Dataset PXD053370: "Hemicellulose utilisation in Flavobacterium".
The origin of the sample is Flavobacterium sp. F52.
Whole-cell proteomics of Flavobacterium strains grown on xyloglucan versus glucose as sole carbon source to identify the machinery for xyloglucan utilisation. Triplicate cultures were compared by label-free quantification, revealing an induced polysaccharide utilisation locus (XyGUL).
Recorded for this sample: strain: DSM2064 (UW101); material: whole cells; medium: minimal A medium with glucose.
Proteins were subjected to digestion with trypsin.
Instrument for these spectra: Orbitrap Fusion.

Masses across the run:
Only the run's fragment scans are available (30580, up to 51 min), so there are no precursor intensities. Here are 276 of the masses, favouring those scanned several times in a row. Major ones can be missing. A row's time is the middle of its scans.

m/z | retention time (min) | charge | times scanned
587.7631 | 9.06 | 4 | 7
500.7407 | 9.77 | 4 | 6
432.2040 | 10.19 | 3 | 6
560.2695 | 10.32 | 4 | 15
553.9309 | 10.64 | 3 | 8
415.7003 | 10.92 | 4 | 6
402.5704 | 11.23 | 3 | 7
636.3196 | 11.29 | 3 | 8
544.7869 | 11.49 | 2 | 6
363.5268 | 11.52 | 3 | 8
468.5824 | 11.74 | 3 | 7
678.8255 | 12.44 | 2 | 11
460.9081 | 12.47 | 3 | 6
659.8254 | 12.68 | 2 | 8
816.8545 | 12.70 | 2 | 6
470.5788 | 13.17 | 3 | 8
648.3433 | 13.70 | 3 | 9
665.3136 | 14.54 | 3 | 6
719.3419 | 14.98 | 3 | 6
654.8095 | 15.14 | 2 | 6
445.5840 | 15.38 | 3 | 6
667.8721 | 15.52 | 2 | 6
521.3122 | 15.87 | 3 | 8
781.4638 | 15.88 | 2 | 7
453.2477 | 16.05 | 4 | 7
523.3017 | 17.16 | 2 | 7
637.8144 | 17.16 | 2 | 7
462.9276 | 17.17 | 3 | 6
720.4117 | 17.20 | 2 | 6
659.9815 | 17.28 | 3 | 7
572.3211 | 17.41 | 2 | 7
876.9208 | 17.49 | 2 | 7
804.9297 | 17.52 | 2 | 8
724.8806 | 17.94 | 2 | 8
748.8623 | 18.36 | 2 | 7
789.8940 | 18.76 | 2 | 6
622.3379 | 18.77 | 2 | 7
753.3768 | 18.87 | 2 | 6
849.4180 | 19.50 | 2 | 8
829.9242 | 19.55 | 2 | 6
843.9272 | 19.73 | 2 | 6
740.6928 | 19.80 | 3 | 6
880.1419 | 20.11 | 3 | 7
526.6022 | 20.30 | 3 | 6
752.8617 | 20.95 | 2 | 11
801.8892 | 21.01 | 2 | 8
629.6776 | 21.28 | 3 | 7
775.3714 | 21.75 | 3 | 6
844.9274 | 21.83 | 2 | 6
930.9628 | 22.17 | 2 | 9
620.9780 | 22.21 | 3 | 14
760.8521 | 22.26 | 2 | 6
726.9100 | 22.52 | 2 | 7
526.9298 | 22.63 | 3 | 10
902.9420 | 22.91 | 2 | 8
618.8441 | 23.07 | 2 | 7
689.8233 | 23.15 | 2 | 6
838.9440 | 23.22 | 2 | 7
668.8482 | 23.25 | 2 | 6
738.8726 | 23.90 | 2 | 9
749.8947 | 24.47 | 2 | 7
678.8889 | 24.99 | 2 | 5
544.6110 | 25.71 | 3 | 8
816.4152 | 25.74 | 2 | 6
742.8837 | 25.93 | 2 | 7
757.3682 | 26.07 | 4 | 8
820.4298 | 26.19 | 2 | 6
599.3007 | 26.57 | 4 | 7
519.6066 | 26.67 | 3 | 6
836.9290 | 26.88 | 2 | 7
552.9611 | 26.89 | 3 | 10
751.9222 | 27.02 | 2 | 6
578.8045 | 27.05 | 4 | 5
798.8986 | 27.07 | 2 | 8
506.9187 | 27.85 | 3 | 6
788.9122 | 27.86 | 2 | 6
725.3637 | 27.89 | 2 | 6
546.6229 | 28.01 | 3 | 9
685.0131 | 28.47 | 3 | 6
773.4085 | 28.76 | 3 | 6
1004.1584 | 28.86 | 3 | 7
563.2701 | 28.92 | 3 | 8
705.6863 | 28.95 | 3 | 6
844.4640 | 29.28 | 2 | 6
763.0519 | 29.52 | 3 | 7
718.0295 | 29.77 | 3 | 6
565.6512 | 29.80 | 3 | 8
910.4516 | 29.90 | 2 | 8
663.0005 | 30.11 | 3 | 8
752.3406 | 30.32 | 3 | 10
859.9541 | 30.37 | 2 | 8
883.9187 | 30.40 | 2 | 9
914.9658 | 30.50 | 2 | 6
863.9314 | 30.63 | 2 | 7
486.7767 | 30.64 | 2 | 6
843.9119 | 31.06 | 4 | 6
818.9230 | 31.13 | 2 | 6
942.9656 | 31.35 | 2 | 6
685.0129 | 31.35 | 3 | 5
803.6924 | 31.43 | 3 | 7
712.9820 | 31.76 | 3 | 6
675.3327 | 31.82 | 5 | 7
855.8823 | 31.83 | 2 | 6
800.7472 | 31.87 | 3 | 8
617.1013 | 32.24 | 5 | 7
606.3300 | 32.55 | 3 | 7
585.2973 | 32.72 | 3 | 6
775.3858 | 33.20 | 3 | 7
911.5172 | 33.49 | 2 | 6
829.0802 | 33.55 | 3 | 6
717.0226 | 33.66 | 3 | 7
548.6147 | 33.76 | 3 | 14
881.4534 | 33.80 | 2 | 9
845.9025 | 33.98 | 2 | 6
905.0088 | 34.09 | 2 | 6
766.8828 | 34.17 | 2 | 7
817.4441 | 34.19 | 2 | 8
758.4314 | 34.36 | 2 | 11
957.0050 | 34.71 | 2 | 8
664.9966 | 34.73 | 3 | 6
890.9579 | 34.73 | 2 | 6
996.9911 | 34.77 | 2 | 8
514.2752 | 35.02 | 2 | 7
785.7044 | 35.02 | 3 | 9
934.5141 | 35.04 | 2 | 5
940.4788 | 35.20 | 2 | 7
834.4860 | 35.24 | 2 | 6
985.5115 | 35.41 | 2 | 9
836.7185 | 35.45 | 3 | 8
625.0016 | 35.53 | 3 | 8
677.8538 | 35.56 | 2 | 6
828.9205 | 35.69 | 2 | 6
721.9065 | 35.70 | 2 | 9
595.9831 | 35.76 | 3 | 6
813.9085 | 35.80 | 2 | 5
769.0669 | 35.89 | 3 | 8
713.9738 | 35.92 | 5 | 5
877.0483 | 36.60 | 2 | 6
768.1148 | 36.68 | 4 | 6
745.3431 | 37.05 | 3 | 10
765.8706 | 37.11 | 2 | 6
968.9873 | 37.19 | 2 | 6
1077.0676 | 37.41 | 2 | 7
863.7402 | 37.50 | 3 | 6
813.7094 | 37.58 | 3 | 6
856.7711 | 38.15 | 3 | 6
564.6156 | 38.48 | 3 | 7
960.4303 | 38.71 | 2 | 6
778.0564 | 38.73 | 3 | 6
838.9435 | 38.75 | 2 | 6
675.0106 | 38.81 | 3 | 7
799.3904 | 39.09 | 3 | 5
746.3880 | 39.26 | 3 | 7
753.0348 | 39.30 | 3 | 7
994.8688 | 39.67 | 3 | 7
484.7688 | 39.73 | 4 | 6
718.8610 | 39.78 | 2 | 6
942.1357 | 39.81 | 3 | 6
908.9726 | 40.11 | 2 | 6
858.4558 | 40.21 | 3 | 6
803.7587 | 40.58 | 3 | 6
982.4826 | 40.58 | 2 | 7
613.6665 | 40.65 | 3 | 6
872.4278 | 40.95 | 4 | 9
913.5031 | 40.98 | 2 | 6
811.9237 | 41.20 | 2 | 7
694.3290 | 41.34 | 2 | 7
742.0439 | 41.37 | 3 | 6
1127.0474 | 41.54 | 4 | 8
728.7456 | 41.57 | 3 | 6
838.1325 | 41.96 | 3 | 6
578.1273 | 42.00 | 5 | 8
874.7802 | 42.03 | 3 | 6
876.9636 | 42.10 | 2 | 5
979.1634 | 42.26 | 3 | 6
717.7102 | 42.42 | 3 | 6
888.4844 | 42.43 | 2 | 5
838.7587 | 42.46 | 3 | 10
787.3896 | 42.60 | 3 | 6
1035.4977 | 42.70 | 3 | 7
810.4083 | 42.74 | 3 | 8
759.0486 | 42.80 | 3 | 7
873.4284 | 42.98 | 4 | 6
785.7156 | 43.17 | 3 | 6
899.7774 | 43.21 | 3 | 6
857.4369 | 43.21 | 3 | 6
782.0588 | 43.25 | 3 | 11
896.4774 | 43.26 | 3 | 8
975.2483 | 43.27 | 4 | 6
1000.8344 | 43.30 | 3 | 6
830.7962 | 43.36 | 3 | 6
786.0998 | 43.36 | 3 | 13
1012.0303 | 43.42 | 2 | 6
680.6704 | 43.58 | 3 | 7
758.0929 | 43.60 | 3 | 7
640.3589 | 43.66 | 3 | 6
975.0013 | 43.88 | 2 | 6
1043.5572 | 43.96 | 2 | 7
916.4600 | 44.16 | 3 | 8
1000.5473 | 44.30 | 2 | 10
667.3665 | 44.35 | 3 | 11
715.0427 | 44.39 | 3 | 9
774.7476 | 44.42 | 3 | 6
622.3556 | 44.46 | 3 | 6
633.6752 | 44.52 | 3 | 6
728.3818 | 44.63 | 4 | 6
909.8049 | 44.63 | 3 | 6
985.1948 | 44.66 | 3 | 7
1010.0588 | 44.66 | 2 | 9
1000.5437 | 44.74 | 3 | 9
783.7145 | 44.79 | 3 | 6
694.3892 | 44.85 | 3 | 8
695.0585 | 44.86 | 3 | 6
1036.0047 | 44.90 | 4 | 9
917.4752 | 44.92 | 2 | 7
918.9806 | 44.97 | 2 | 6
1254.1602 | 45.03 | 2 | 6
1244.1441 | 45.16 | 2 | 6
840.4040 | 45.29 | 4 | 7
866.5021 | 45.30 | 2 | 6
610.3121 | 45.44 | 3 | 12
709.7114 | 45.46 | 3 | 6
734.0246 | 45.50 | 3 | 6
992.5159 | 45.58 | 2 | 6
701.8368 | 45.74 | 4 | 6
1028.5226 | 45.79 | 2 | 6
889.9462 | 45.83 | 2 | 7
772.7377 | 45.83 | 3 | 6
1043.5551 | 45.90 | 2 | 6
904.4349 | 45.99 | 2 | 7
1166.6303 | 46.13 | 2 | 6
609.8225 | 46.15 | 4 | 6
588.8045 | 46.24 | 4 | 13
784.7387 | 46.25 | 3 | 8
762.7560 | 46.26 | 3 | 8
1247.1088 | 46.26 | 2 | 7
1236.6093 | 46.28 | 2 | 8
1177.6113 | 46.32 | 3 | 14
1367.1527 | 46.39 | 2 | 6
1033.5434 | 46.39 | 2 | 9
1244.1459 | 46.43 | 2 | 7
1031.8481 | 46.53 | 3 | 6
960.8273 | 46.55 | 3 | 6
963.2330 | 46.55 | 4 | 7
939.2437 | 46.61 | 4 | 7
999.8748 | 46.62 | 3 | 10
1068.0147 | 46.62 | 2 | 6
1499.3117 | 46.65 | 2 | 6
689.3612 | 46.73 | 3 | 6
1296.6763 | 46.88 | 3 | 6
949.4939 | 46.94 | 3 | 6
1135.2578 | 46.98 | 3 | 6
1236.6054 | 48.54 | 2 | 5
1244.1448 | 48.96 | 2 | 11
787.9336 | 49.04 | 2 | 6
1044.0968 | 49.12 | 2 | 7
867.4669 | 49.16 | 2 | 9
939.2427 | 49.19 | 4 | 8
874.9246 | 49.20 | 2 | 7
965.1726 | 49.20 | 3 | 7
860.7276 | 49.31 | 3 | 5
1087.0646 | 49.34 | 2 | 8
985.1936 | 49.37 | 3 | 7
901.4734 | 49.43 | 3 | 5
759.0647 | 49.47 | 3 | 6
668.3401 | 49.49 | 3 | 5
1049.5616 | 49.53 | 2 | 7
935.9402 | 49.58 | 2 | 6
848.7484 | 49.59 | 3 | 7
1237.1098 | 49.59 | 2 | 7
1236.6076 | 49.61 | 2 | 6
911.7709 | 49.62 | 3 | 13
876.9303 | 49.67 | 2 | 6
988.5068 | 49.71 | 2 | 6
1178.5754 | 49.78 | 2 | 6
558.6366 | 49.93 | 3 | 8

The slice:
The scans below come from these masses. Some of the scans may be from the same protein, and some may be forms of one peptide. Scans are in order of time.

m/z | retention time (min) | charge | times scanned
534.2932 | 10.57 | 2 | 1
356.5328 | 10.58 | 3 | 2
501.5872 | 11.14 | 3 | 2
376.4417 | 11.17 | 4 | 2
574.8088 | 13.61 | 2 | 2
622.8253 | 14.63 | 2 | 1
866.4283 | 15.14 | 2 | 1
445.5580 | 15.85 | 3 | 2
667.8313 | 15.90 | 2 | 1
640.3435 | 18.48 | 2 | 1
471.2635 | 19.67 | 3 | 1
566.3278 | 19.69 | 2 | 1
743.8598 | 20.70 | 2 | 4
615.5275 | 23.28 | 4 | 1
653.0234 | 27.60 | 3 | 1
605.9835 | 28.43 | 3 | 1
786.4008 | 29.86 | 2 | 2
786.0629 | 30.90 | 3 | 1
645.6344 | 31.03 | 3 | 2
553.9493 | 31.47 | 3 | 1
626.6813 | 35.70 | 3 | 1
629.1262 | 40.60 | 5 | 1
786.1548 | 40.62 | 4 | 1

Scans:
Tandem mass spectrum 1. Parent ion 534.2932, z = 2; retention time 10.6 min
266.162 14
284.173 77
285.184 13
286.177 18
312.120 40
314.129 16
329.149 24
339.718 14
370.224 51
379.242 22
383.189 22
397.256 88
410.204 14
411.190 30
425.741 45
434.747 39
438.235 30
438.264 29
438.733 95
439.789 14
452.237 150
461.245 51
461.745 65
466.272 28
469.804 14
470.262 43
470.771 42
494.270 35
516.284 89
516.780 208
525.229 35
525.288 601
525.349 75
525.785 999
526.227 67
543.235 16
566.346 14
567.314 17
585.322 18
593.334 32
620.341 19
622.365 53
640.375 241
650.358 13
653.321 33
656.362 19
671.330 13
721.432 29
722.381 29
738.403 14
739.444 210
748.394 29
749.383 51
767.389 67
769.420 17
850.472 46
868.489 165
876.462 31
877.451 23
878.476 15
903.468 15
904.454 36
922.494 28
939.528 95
Annotation: y(2) (284.173) | y(3) (397.256) | y(4) (525.349) | y(5) (640.375) | y(6) (739.444) | y(6)^2 (370.224) | y(7) (868.489) | y(7)^2 (434.747) | y(8) (939.528) | y(8)^2 (470.262) | b(3) (329.149) | b(5) (543.235) | b(6) (671.330) | b(8)^2 (461.245) | y(2)-H2O (266.162) | y(3)-H2O (379.242) | y(5)-H2O (622.365) | y(6)-H2O (721.432) | y(7)-H2O (850.472) | y(7)-H2O^2 (425.741) | y(8)-NH3 (922.494) | y(8)-NH3^2 (461.745) | b(3)-NH3 (312.120) | b(4)-H2O (410.204) | b(4)-NH3 (411.190) | b(5)-H2O (525.229) | b(6)-H2O (653.321) | b(7)-NH3 (767.389) | b(8)-H2O (903.468) | b(8)-NH3 (904.454) | b(8)-H2O^2 (452.237) | p-H2O^2 (525.288) | p-NH3^2 (525.785) | int. DKLH (494.270)
Possible identities:
  QAEVDKLHK (prob. 99%)
From: Ribonuclease Y (rny, A0A444VW74, Flavobacterium anhuiense)

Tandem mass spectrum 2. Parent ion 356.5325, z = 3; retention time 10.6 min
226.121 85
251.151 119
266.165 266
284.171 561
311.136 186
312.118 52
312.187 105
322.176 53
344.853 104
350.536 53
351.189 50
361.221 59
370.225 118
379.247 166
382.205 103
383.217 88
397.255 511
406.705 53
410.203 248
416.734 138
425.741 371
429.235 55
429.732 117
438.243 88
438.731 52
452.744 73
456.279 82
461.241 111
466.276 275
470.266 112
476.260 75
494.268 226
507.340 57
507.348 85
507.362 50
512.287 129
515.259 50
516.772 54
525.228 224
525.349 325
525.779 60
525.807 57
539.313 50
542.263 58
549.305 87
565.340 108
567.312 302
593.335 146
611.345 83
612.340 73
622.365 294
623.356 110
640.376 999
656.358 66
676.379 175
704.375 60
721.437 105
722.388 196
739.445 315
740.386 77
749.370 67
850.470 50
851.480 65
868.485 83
Same neutral mass as scan 1, at another charge and at about the same time. The peaks in common include scan 1's y(2), y(3), y(4), y(5), y(6), y(6)^2, y(7) and y(8)^2.
Annotation: y(2) (284.171) | y(3) (397.255) | y(4) (525.349) | y(5) (640.376) | y(6) (739.445) | y(6)^2 (370.225) | y(7) (868.485) | y(8)^2 (470.266) | b(8)^2 (461.241) | y(3)-H2O (379.247) | y(4)-H2O (507.340) | y(5)-H2O (622.365) | y(6)-H2O (721.437) | y(6)-H2O^2 (361.221) | y(7)-H2O (850.470) | y(7)-H2O^2 (425.741) | b(3)-H2O (311.136) | b(3)-NH3 (312.118) | b(4)-H2O (410.203) | b(5)-H2O (525.228) | int. LH (251.151) | int. VDKL (456.279) | int. DKLH (494.268)
Possible identities:
  QAEVDKLHK (prob. 99%)
From: Ribonuclease Y (rny, A0A444VW74, Flavobacterium anhuiense)

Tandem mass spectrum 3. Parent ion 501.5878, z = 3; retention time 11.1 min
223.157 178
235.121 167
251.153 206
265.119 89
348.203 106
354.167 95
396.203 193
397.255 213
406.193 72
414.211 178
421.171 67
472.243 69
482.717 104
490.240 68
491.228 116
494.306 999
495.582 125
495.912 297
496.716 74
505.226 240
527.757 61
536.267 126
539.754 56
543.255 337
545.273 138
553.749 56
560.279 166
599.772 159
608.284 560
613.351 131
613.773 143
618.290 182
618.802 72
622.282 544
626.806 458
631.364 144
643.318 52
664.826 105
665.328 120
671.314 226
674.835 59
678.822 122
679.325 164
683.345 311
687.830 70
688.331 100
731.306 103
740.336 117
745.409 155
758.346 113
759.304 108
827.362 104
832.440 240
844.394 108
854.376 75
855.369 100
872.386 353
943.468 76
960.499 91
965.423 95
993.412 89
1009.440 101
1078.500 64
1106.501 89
Annotation: y(3) (397.255) | y(4) (494.306) | y(5) (631.364) | y(6) (745.409) | y(7) (832.440) | y(8) (960.499) | y(9)^2 (545.273) | y(10)^2 (626.806) | y(11)^2 (683.345) | b(2) (251.153) | b(3) (414.211) | b(4) (543.255) | b(5) (671.314) | b(6) (758.346) | b(7) (872.386) | b(8) (1009.440) | b(8)^2 (505.226) | b(9) (1106.501) | b(9)^2 (553.749) | b(10)^2 (622.282) | b(11)^2 (678.822) | y(8)-NH3 (943.468) | y(8)-NH3^2 (472.243) | y(9)-H2O^2 (536.267) | y(10)-NH3^2 (618.290) | y(11)-NH3^2 (674.835) | b(3)-H2O (396.203) | b(6)-H2O (740.336) | b(7)-H2O (854.376) | b(7)-NH3 (855.369) | b(8)-NH3^2 (496.716) | b(10)-NH3^2 (613.773) | a(2) (223.157) | a(5) (643.318) | a(7) (844.394) | a(9) (1078.500) | p-H2O^3 (495.582) | p-NH3^3 (495.912) | int. PHI (348.203) | int. LYE (406.193) | int. YEQ (421.171) | b(11)^2 13C (679.325)
Possible identities:
  HLYEQSNHPHIK (prob. 99%)

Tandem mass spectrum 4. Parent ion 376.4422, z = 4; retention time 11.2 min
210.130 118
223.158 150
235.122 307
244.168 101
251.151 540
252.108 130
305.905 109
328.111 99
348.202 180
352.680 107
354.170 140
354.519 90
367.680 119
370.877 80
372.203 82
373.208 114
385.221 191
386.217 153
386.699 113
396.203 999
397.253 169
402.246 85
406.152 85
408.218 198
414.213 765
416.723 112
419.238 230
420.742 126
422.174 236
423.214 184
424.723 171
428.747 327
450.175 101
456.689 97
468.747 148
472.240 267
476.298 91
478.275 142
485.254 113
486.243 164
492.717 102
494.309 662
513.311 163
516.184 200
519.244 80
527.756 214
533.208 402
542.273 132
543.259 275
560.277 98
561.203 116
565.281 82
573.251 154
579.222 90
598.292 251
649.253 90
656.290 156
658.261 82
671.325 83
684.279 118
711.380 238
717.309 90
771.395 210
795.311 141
Same neutral mass as scan 3, in a different charge state and at about the same time. The peaks in common include that scan's b(2), b(3), b(4), b(5), y(3) and y(4).
Annotation: y(3) (397.253) | y(4) (494.309) | y(6)^2 (373.208) | y(7)^2 (416.723) | b(2) (251.151) | b(3) (414.213) | b(4) (543.259) | b(5) (671.325) | y(4)-H2O (476.298) | y(7)-NH3^2 (408.218) | y(8)-NH3^2 (472.240) | b(3)-H2O (396.203) | a(2) (223.158) | a(3) (386.217) | int. PHI (348.202)
Possible identities:
  HLYEQSNHPHIK (prob. 99%)

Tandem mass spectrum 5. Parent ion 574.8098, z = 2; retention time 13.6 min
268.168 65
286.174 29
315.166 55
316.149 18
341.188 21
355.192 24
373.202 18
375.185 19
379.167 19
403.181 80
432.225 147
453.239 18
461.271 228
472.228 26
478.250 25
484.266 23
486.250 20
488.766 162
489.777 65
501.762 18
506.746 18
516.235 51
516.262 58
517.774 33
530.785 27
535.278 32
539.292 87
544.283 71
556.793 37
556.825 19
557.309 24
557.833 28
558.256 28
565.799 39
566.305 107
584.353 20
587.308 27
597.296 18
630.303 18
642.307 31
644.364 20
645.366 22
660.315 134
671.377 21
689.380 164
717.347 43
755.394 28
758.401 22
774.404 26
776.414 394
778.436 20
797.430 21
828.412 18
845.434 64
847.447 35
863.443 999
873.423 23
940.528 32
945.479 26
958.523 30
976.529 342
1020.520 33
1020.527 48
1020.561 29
Annotation: y(4) (461.271) | y(6) (689.380) | y(7) (776.414) | y(8) (863.443) | y(8)^2 (432.225) | y(9) (976.529) | y(9)^2 (488.766) | y(10)^2 (539.292) | b(3) (286.174) | b(4) (373.202) | b(9) (945.479) | b(10)^2 (501.762) | y(3)-H2O (315.166) | y(3)-NH3 (316.149) | y(6)-H2O (671.377) | y(7)-H2O (758.401) | y(8)-H2O (845.434) | y(9)-H2O (958.523) | y(10)-NH3^2 (530.785) | b(3)-H2O (268.168) | b(4)-H2O (355.192) | p-H2O^2 (565.799) | p-NH3^2 (566.305) | int. LSSD (403.181)
Possible identities:
  ATLSSDIKEGK (prob. 99%)

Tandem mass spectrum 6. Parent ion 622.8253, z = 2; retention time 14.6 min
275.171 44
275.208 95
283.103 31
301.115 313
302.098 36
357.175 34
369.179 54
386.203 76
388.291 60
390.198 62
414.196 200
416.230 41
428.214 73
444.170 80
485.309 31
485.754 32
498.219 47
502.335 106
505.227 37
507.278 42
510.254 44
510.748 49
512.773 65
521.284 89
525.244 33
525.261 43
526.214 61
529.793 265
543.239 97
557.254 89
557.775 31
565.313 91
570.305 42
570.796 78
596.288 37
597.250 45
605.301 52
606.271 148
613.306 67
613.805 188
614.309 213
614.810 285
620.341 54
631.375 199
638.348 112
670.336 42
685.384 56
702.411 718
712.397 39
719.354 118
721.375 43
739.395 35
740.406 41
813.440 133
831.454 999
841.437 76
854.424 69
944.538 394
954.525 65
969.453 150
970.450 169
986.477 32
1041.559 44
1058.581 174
Annotation: y(2) (275.208) | y(3) (388.291) | y(4) (502.335) | y(5) (631.375) | y(6) (702.411) | y(7) (831.454) | y(7)^2 (416.230) | y(8) (944.538) | y(9) (1058.581) | y(9)^2 (529.793) | y(10)^2 (565.313) | b(3) (301.115) | b(4) (414.196) | b(5) (543.239) | b(9) (970.450) | y(4)-NH3 (485.309) | y(6)-NH3 (685.384) | y(7)-H2O (813.440) | y(9)-NH3 (1041.559) | y(9)-NH3^2 (521.284) | b(3)-H2O (283.103) | b(5)-NH3 (526.214) | b(6)-NH3 (597.250) | a(4) (386.203) | p-NH3^2 (614.309) | int. NLE (357.175) | int. ANLE (428.214) | int. EAEN (444.170) | p-NH3^2 13C (614.810)
Possible identities:
  DANLEAENIKK (prob. 99%)
From: Ribonuclease Y (rny, A0A444VW74, Flavobacterium anhuiense)

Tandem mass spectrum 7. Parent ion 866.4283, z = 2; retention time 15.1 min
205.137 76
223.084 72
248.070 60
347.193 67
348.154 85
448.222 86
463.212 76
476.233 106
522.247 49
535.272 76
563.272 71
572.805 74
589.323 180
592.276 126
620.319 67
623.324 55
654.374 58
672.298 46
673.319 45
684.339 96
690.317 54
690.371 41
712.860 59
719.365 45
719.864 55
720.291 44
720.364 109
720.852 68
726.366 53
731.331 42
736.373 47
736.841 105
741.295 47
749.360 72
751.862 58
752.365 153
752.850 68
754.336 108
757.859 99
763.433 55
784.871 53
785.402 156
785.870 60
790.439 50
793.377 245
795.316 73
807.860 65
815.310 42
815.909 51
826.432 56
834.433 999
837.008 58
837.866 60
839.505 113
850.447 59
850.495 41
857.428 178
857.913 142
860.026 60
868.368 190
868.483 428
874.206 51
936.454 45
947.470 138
Annotation: y(3) (347.193) | y(4) (476.233) | y(5) (589.323) | y(6) (690.371) | y(8) (947.470) | y(13)^2 (751.862) | y(14)^2 (815.909) | b(4) (448.222) | b(7) (785.402) | b(13)^2 (757.859) | b(14)^2 (793.377) | y(13)-CH4SO^2 (719.864) | b(10)-H2O^2 (563.272) | b(12)-H2O^2 (684.339) | b(13)-NH3^2 (749.360) | b(14)-NH3^2 (784.871) | p-CH4SO^2 (834.433) | p-H2O^2 (857.428) | p-NH3^2 (857.913)
Possible identities:
  TKAM(+15.99)SHIQETIEEAK (prob. 99%)
From: Ribonuclease Y (rny, A0A444VW74, Flavobacterium anhuiense)

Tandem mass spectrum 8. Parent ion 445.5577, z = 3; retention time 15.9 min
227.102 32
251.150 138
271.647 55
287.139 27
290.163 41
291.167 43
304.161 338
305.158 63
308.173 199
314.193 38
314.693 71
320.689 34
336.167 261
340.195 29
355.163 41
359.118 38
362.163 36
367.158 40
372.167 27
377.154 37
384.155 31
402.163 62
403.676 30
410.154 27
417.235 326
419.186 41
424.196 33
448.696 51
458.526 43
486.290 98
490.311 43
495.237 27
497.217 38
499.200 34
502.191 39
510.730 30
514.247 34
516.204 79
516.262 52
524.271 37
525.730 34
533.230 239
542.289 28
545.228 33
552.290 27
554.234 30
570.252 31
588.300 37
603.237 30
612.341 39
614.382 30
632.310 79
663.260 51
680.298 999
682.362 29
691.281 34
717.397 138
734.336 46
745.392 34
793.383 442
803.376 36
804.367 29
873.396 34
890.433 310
Annotation: y(2) (304.161) | y(3) (419.186) | y(4) (533.230) | y(5) (680.298) | y(6) (793.383) | y(7) (890.433) | y(8)^2 (514.247) | b(2) (251.150) | b(3) (308.173) | b(5) (542.289) | b(5)^2 (271.647) | b(9)^2 (516.262) | y(2)-NH3 (287.139) | y(3)-NH3 (402.163) | y(4)-NH3 (516.204) | y(5)-NH3 (663.260) | y(7)-NH3 (873.396) | b(3)-H2O (290.163) | b(5)-H2O (524.271) | int. NDE (359.118)
Possible identities:
  HIGHPLFNDER (prob. 99%)
From: Pseudouridine synthase (SAMN02927916_1311, A0ABY0LGW1, Flavobacterium anhuiense)

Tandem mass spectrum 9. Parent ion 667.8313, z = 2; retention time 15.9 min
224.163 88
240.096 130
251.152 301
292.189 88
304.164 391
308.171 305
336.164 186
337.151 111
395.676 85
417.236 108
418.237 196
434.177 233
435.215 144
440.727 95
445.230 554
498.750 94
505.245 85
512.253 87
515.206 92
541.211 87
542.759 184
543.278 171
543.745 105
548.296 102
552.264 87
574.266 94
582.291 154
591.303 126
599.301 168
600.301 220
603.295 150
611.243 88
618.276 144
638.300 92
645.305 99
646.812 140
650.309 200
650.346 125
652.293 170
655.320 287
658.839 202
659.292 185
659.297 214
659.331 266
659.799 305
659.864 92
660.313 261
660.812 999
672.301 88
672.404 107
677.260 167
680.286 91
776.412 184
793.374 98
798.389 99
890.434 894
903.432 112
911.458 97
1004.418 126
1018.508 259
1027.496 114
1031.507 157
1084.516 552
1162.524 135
The same neutral mass as scan 8, at another charge and at about the same time. Recurring here: that scan's b(2), b(3), y(2), y(5), y(6) and y(7).
Annotation: y(2) (304.164) | y(5) (680.286) | y(6) (793.374) | y(7) (890.434) | y(8) (1027.496) | y(9) (1084.516) | y(9)^2 (542.759) | y(10)^2 (599.301) | b(2) (251.152) | b(3) (308.171) | b(4) (445.230) | b(9) (1031.507) | y(8)-H2O^2 (505.245) | a(4) (417.236) | p-H2O^2 (658.839) | p-NH3^2 (659.331)
Possible identities:
  HIGHPLFNDER (prob. 99%)
From: Pseudouridine synthase (SAMN02927916_1311, A0ABY0LGW1, Flavobacterium anhuiense)

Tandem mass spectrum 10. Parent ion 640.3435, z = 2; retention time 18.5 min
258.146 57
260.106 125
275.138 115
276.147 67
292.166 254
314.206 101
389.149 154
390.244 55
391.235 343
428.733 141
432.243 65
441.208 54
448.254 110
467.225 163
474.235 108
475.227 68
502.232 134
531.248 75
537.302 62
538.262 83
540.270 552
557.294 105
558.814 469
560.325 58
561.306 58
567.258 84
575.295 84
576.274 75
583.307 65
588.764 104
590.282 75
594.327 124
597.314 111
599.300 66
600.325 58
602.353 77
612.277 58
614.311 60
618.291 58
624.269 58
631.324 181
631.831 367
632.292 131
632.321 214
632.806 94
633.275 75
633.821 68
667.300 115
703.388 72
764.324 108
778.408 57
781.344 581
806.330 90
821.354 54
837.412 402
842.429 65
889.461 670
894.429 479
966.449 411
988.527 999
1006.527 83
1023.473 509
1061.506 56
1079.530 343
Annotation: y(5) (602.353) | y(6) (703.388) | y(8) (889.461) | y(9) (988.527) | y(10)^2 (558.814) | b(2) (292.166) | b(3) (391.235) | b(4) (448.254) | y(2)-H2O (258.146) | b(2)-NH3 (275.138) | p-NH3^2 (631.831)
Possible identities:
  YKVGETNVLEK (prob. 99%)
Looks chimeric with: SIIENEGFDKK (2+), giving b(3) (314.206) | y(4) (537.302) | b(5) (557.294) | y(5) (594.327) | y(7) (837.412) | y(8) (966.449) | y(9) (1079.530)

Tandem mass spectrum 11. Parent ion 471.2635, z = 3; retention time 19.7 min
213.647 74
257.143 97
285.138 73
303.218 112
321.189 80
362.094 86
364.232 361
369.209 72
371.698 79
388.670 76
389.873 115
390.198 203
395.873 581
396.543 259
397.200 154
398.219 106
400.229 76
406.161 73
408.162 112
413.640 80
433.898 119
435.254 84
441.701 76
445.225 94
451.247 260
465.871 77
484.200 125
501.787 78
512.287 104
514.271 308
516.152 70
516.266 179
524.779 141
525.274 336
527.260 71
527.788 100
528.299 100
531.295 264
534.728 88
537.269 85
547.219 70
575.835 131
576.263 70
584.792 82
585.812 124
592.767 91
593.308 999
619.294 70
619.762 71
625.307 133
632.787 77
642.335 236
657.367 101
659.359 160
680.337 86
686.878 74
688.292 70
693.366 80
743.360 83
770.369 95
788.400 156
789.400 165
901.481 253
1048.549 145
Annotation: y(2) (303.218) | y(4) (531.295) | y(5) (659.359) | y(6) (788.400) | y(7) (901.481) | y(7)^2 (451.247) | y(8) (1048.549) | y(8)^2 (524.779) | y(9)^2 (593.308) | y(9)^3 (395.873) | b(3) (364.232) | y(3)-NH3 (400.229) | y(4)-NH3 (514.271) | y(5)-NH3 (642.335) | y(8)-NH3^2 (516.266) | y(9)-NH3^2 (584.792) | int. FLE (390.198) | int. IHF (398.219) | int. HFLE (527.260)
Possible identities:
  LIHFLEQNNKR (prob. 99%)

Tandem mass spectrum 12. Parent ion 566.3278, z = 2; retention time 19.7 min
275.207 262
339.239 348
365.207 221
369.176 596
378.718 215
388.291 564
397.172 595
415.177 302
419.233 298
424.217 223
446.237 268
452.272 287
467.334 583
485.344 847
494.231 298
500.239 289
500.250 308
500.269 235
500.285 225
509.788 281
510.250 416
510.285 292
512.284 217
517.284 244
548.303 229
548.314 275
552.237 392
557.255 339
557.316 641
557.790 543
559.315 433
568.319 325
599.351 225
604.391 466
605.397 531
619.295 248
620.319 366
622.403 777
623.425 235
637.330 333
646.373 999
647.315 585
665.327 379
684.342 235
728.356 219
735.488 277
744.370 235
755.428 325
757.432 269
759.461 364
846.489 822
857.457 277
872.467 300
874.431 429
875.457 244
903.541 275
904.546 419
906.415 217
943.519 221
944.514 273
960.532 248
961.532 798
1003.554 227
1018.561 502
Annotation: nothing assigned
Possible identities: none found

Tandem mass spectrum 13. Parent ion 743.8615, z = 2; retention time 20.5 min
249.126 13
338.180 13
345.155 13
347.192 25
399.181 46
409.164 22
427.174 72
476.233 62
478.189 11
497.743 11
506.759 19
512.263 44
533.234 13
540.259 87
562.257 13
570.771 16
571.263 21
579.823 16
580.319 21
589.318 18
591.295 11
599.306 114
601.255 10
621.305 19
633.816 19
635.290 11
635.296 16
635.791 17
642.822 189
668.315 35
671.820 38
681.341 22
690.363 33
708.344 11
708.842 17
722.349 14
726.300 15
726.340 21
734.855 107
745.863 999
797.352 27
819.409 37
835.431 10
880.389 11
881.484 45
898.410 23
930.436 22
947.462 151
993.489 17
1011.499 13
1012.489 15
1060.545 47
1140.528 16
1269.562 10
Relative to scan 7, the neutral mass is about 245.13 Da lighter. The peaks in common include scan 7's y(3), y(4), y(5), y(6) and y(8). Moved by the same mass, divided by the ion's charge: that scan's b(7) to 540.259 (b(5) here), b(13)^2 to 635.290 (b(11)^2 here).
Annotation: y(3) (347.192) | y(4) (476.233) | y(5) (589.318) | y(6) (690.363) | y(7) (819.409) | y(8) (947.462) | y(9) (1060.545) | y(10)^2 (599.306) | y(11)^2 (642.822) | y(12)^2 (708.344) | b(4) (427.174) | b(5) (540.259) | b(6) (668.315) | b(7) (797.352) | b(7)^2 (399.181) | b(8) (898.410) | b(9) (1011.499) | b(10) (1140.528) | b(10)^2 (570.771) | b(11) (1269.562) | b(11)^2 (635.290) | y(8)-NH3 (930.436) | y(11)-H2O^2 (633.816) | b(4)-H2O (409.164) | b(8)-H2O (880.389) | b(9)-H2O (993.489) | b(10)-NH3^2 (562.257) | a(5) (512.263) | p-H2O^2 (734.855) | int. SHI (338.180) | b(11)^2 13C (635.791) | y(12)^2 13C (708.842)
Possible identities:
  AMSHIQETIEEAK (prob. 99%)
From: Ribonuclease Y (rny, A0A444VW74, Flavobacterium anhuiense)

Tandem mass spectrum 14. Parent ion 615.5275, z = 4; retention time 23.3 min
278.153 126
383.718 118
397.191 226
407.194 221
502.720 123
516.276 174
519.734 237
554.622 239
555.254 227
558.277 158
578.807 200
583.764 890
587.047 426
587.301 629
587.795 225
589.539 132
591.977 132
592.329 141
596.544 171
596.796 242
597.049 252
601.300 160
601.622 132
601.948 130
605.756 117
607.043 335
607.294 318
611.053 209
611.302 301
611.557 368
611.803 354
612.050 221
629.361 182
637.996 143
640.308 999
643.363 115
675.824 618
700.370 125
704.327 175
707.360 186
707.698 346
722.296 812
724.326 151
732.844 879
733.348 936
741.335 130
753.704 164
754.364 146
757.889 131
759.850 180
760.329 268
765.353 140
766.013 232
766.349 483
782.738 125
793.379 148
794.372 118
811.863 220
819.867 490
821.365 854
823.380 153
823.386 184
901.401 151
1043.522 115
Annotation: y(2) (278.153) | y(3) (407.194) | y(7) (901.401) | y(8)^2 (519.734) | y(9)^2 (555.254) | y(10)^2 (583.764) | y(11)^2 (640.308) | y(12)^2 (675.824) | y(13)^2 (732.844) | y(20)^3 (766.013) | y(13)-NH3^2 (724.326) | y(13)^2 13C (733.348) | y(20)^3 13C (766.349)
Possible identities:
  YGEKEEVC(+57.02)NAIGAHHDEIEMK (prob. 99%)
From: Ribonuclease Y (rny, A0A444VW74, Flavobacterium anhuiense)

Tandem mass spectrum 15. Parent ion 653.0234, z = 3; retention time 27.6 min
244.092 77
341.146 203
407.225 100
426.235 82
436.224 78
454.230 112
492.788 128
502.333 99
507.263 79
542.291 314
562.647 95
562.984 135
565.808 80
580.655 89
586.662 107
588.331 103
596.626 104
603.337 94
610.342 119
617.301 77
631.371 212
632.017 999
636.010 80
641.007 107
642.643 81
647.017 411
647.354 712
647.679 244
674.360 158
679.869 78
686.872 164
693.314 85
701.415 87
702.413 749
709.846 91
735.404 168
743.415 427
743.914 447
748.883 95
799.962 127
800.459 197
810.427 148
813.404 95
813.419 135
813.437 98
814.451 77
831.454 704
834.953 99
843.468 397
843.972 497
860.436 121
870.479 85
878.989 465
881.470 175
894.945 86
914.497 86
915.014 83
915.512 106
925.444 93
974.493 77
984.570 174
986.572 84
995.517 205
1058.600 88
Compared with scan 6, the neutral mass is about 712.41 Da heavier. Recurring here: scan 6's y(4), y(5), y(6), y(7) and y(9).
Annotation: y(4) (502.333) | y(5) (631.371) | y(6) (702.413) | y(7) (831.454) | y(9) (1058.600) | y(12)^2 (686.872) | y(13)^2 (743.415) | y(14)^2 (799.962) | y(15)^2 (843.468) | y(15)^3 (562.647) | y(16)^2 (878.989) | y(17)^2 (914.497) | b(10)^2 (507.263) | y(7)-H2O (813.437) | y(7)-H2O^2 (407.225) | y(15)-NH3^2 (834.953) | y(16)-NH3^2 (870.479) | b(4)-H2O (341.146) | b(5)-H2O (454.230) | b(8)-H2O (810.427) | b(9)-H2O (881.470) | b(10)-H2O (995.517) | p-H2O^3 (647.017) | p-NH3^3 (647.354) | int. EN (244.092) | y(15)^3 13C (562.984) | y(13)^2 13C (743.914) | y(14)^2 13C (800.459) | y(15)^2 13C (843.972)
Possible identities:
  EAASILKDANLEAENIKK (prob. 99%)
From: Ribonuclease Y (rny, A0A444VW74, Flavobacterium anhuiense)

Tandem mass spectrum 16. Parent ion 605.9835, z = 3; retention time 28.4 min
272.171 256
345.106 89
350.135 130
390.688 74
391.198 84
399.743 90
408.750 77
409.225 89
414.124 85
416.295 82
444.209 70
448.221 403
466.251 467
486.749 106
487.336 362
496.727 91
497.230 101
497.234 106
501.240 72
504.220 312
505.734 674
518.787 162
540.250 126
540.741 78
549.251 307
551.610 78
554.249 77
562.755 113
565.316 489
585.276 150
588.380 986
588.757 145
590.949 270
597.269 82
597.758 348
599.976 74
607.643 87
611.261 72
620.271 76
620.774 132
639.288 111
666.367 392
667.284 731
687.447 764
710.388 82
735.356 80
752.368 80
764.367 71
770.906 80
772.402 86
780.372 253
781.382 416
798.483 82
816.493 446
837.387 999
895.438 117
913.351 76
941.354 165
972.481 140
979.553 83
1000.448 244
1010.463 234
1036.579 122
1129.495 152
Annotation: y(3) (416.295) | y(4) (487.336) | y(5) (588.380) | y(6) (687.447) | y(7) (816.493) | y(7)^2 (408.750) | y(8) (979.553) | y(9) (1036.579) | y(9)^2 (518.787) | b(4) (504.220) | b(5) (667.284) | b(6) (780.372) | b(6)^2 (390.688) | b(7) (837.387) | b(8) (1000.448) | b(9) (1129.495) | y(7)-H2O (798.483) | y(7)-H2O^2 (399.743) | a(5) (639.288) | a(6) (752.368) | p-H2O^3 (599.976) | int. GYE (350.135) | int. YLGY (497.234)
Possible identities:
  RMSEYLGYEVTALKR (prob. 99%)
From: Pseudouridine synthase (NU08_4221, A0A444VST5, Flavobacterium anhuiense)

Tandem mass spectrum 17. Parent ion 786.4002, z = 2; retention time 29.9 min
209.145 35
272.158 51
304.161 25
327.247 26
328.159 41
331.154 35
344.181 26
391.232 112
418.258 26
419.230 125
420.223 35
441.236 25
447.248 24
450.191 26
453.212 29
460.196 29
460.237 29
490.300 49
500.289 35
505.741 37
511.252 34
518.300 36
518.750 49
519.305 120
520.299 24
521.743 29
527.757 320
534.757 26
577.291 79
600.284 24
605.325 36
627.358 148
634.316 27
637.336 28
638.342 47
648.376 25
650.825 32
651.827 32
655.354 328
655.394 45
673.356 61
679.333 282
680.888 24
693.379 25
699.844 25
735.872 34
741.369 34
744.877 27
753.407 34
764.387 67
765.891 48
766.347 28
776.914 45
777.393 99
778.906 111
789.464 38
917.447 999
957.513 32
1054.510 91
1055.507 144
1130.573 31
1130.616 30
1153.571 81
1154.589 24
Annotation: y(8) (917.447) | y(9) (1054.510) | y(9)^2 (527.757) | y(11)^2 (650.825) | y(12)^2 (679.333) | y(13)^2 (735.872) | b(3) (272.158) | b(4) (419.230) | b(5) (518.300) | b(6) (655.354) | b(11) (1153.571) | b(11)^2 (577.291) | y(9)-H2O^2 (518.750) | b(5)-H2O (500.289) | b(6)-H2O (637.336) | a(4) (391.232) | a(5) (490.300) | a(6) (627.358) | p-H2O^2 (777.393)
Possible identities:
  TLGFVHPNTGELMR (prob. 99%)
From: Pseudouridine synthase (SAMN02927916_1311, A0ABY0LGW1, Flavobacterium anhuiense)

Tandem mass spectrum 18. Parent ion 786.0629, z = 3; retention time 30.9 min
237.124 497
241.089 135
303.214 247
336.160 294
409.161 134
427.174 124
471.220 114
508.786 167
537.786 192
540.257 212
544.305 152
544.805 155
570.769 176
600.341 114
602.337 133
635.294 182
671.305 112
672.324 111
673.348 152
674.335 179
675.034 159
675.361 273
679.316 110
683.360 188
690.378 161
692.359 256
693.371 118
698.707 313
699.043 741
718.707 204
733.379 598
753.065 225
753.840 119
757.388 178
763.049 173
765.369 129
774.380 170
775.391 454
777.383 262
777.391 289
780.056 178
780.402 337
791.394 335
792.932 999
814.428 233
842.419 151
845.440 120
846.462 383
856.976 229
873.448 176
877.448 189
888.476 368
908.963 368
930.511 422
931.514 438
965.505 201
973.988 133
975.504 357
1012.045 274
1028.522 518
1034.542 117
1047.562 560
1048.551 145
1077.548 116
Relative to scan 13, this peptide measures about 869.46 Da heavier. Recurring here: that scan's b(4), b(5), b(10)^2 and b(11)^2. Moved by the same mass, divided by the ion's charge: that scan's y(11)^2 to 1077.548 (y(19)^2 here).
Annotation: y(6) (674.335) | y(7) (775.391) | y(8) (888.476) | y(9)^2 (508.786) | y(10)^2 (544.305) | y(12)^2 (673.348) | y(16)^2 (908.963) | y(17)^2 (965.505) | y(19)^2 (1077.548) | y(19)^3 (718.707) | b(4) (427.174) | b(5) (540.257) | b(10)^2 (570.769) | b(11)^2 (635.294) | b(14)^2 (791.394) | b(16)^2 (877.448) | y(7)-H2O (757.388) | b(4)-H2O (409.161) | p-H2O^3 (780.056) | y(10)^2 13C (544.805)
Possible identities:
  AMSHIQETIEEAKLTAQQEAK (prob. 99%)
From: Ribonuclease Y (rny, A0A444VW74, Flavobacterium anhuiense)

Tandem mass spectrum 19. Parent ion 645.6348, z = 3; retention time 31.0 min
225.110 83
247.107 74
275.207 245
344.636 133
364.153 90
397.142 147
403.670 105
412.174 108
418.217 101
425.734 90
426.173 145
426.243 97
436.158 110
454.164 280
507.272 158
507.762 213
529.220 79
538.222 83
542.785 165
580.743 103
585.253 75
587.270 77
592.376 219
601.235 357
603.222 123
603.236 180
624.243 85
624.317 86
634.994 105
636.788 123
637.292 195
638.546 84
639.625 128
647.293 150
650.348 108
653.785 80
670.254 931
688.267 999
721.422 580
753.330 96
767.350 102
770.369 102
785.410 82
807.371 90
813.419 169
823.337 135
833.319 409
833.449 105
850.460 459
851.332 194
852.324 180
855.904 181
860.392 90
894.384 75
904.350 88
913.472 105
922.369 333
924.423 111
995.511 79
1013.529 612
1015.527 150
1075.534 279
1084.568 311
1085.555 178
Annotation: nothing assigned
Possible identities: no peptide assigned

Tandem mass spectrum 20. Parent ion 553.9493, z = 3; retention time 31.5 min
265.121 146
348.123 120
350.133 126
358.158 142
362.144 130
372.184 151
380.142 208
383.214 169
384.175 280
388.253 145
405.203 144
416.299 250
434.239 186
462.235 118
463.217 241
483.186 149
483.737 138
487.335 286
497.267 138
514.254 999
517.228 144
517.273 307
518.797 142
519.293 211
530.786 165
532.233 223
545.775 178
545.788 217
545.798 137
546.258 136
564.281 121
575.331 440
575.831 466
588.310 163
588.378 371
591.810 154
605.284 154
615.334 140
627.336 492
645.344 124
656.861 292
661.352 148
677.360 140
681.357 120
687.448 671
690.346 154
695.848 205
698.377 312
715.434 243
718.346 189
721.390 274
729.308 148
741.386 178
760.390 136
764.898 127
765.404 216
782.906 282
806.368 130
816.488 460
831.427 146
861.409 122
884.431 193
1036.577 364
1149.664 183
Relative to scan 16, the neutral mass is about 156.10 Da lighter. Recurring here: scan 16's y(3), y(4), y(5), y(6), y(7), y(9) and y(9)^2. Moved by the same mass: scan 16's b(4) to 348.123 (b(3) here).
Annotation: y(3) (416.299) | y(4) (487.335) | y(5) (588.378) | y(6) (687.448) | y(7) (816.488) | y(9) (1036.577) | y(9)^2 (518.797) | y(10) (1149.664) | y(10)^2 (575.331) | y(11)^2 (656.861) | y(12)^2 (721.390) | y(13)^2 (764.898) | b(3) (348.123) | int. GYE (350.133) | int. SEY (380.142) | int. EYLG (463.217) | y(10)^2 13C (575.831) | y(13)^2 13C (765.404)
Possible identities:
  MSEYLGYEVTALKR (prob. 99%)
From: Pseudouridine synthase (NU08_4221, A0A444VST5, Flavobacterium anhuiense)

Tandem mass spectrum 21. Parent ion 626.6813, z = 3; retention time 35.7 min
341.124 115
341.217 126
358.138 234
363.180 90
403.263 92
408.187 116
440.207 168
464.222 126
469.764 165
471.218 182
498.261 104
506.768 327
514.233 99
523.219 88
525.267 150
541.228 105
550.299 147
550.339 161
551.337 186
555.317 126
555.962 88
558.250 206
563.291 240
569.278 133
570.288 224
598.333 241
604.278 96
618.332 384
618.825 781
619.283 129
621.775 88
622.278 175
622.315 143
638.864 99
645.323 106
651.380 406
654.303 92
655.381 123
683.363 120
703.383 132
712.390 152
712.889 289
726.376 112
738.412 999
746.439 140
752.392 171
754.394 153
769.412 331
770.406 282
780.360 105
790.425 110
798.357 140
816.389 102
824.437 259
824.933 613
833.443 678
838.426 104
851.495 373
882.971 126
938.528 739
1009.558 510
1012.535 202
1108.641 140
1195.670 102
Annotation: y(4) (403.263) | y(5) (550.339) | y(6) (651.380) | y(7) (738.412) | y(8) (851.495) | y(9) (938.528) | y(9)^2 (469.764) | y(10) (1009.558) | y(11) (1108.641) | y(12) (1195.670) | y(12)^2 (598.333) | y(14)^2 (712.390) | y(15)^2 (769.412) | y(16)^2 (833.443) | y(16)^3 (555.962) | y(17)^2 (882.971) | b(3) (341.217) | b(5) (570.288) | b(6) (683.363) | b(7) (770.406) | y(14)-H2O^2 (703.383) | y(16)-H2O^2 (824.437) | y(16)-NH3^2 (824.933) | b(7)-H2O (752.392) | int. QND (358.138) | int. QNDL (471.218)
Possible identities:
  LVQNDLSVASLSTFAGKK (prob. 99%)

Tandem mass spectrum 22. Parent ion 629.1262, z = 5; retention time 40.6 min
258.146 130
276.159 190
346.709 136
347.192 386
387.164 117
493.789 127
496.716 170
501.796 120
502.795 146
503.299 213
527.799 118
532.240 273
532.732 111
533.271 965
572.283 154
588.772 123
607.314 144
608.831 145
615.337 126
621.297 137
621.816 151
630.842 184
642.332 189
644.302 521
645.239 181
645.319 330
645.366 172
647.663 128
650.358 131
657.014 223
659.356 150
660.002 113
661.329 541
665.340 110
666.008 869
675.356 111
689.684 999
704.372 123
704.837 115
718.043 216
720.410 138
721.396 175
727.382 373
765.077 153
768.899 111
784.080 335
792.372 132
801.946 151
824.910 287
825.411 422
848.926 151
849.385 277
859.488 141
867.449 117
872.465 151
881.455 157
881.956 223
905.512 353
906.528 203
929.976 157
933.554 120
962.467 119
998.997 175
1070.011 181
Annotation: y(2) (276.159) | y(3) (347.192) | y(4) (533.271) | y(5) (661.329) | y(6) (792.372) | y(7) (849.385) | y(8) (962.467) | y(11)^2 (642.332) | b(6) (607.314) | b(7) (720.410) | b(9) (905.512) | b(10)^2 (502.795) | b(12)^2 (608.831) | b(13)^2 (659.356) | b(16)^2 (824.910) | b(17)^2 (881.455) | b(18)^2 (929.976) | b(19)^3 (666.008) | b(20)^3 (689.684) | b(21)^3 (727.382) | b(22)^3 (765.077) | b(23)^3 (784.080) | y(2)-H2O (258.146) | y(5)-NH3 (644.302) | b(10)-H2O^2 (493.789) | b(13)-H2O^2 (650.358) | b(17)-H2O^2 (872.465) | int. WAE (387.164) | int. PDTESD (645.239) | b(16)^2 13C (825.411) | b(17)^2 13C (881.956)
Possible identities:
  AGLLHDIGKVPDTESDLPHALLGMQWAEK (prob. 99%)
From: Ribonuclease Y (rny, A0A444VW74, Flavobacterium anhuiense)

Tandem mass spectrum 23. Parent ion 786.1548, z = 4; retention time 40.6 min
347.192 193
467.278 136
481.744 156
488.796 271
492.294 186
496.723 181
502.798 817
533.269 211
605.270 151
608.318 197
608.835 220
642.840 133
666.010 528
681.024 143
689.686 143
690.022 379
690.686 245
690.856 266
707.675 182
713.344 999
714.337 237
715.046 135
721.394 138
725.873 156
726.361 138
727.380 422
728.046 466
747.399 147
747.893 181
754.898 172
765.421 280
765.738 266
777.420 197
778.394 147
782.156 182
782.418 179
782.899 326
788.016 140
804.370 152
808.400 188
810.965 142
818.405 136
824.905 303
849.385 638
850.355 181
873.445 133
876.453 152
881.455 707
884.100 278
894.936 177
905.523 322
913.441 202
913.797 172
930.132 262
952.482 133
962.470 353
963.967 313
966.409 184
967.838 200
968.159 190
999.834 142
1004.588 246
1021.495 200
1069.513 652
The same neutral mass as scan 22, in a different charge state and at about the same time. Recurring here: that scan's b(17)^2, b(19)^3, b(20)^3, b(21)^3, y(3), y(4), y(7) and y(8).
Annotation: y(3) (347.192) | y(4) (533.269) | y(7) (849.385) | y(8) (962.470) | y(8)^2 (481.744) | y(12)^2 (690.856) | y(13)^2 (747.399) | y(19)^2 (1069.513) | y(19)^3 (713.344) | y(24)^3 (884.100) | y(26)^4 (725.873) | b(5) (492.294) | b(8) (777.420) | b(9) (905.523) | b(10) (1004.588) | b(10)^2 (502.798) | b(12)^2 (608.835) | b(16)^2 (824.905) | b(17)^2 (881.455) | b(19)^3 (666.010) | b(20)^3 (689.686) | b(21)^3 (727.380)
Possible identities:
  AGLLHDIGKVPDTESDLPHALLGMQWAEK (prob. 90%)
From: Ribonuclease Y (rny, A0A444VW74, Flavobacterium anhuiense)

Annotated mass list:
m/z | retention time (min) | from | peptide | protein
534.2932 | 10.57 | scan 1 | QAEVDKLHK | rny
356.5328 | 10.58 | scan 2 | QAEVDKLHK | rny
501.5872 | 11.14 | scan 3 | HLYEQSNHPHIK | -
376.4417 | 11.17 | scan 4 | HLYEQSNHPHIK | -
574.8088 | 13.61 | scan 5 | ATLSSDIKEGK | -
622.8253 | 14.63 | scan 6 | DANLEAENIKK | rny
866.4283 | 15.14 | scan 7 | TKAM(+15.99)SHIQETIEEAK | rny
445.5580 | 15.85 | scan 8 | HIGHPLFNDER | Pseudouridine synthase (A0ABY0LGW1)
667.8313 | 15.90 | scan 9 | HIGHPLFNDER | Pseudouridine synthase (A0ABY0LGW1)
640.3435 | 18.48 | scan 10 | YKVGETNVLEK | -
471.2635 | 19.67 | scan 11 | LIHFLEQNNKR | -
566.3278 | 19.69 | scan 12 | unknown | -
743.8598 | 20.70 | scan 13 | AMSHIQETIEEAK | rny
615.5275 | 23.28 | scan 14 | YGEKEEVC(+57.02)NAIGAHHDEIEMK | rny
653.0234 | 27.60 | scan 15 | EAASILKDANLEAENIKK | rny
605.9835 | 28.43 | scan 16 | RMSEYLGYEVTALKR | Pseudouridine synthase (A0A444VST5)
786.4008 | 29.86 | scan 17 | TLGFVHPNTGELMR | Pseudouridine synthase (A0ABY0LGW1)
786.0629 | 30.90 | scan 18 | AMSHIQETIEEAKLTAQQEAK | rny
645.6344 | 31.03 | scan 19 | unknown | -
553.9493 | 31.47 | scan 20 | MSEYLGYEVTALKR | Pseudouridine synthase (A0A444VST5)
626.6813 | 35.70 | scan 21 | LVQNDLSVASLSTFAGKK | -
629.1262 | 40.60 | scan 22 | AGLLHDIGKVPDTESDLPHALLGMQWAEK | rny
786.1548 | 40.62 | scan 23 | AGLLHDIGKVPDTESDLPHALLGMQWAEK | rny

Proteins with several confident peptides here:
- Scans 1, 2, 6, 7, 13, 14, 15, 18, 22 and 23: 8 peptides of Ribonuclease Y (rny, A0A444VW74, Flavobacterium anhuiense). These scans cover residues 38-55, 129-137, 168-190 and 363-412 of its 519 residues.
- Scans 8, 9 and 17: 2 peptides of Pseudouridine synthase (SAMN02927916_1311, A0ABY0LGW1, Flavobacterium anhuiense). These scans cover residues 260-270 and 305-318 of its 347 residues.
- Scans 16 and 20: 2 peptides of Pseudouridine synthase (NU08_4221, A0A444VST5, Flavobacterium anhuiense). These scans cover residues 189-203 of its 279 residues.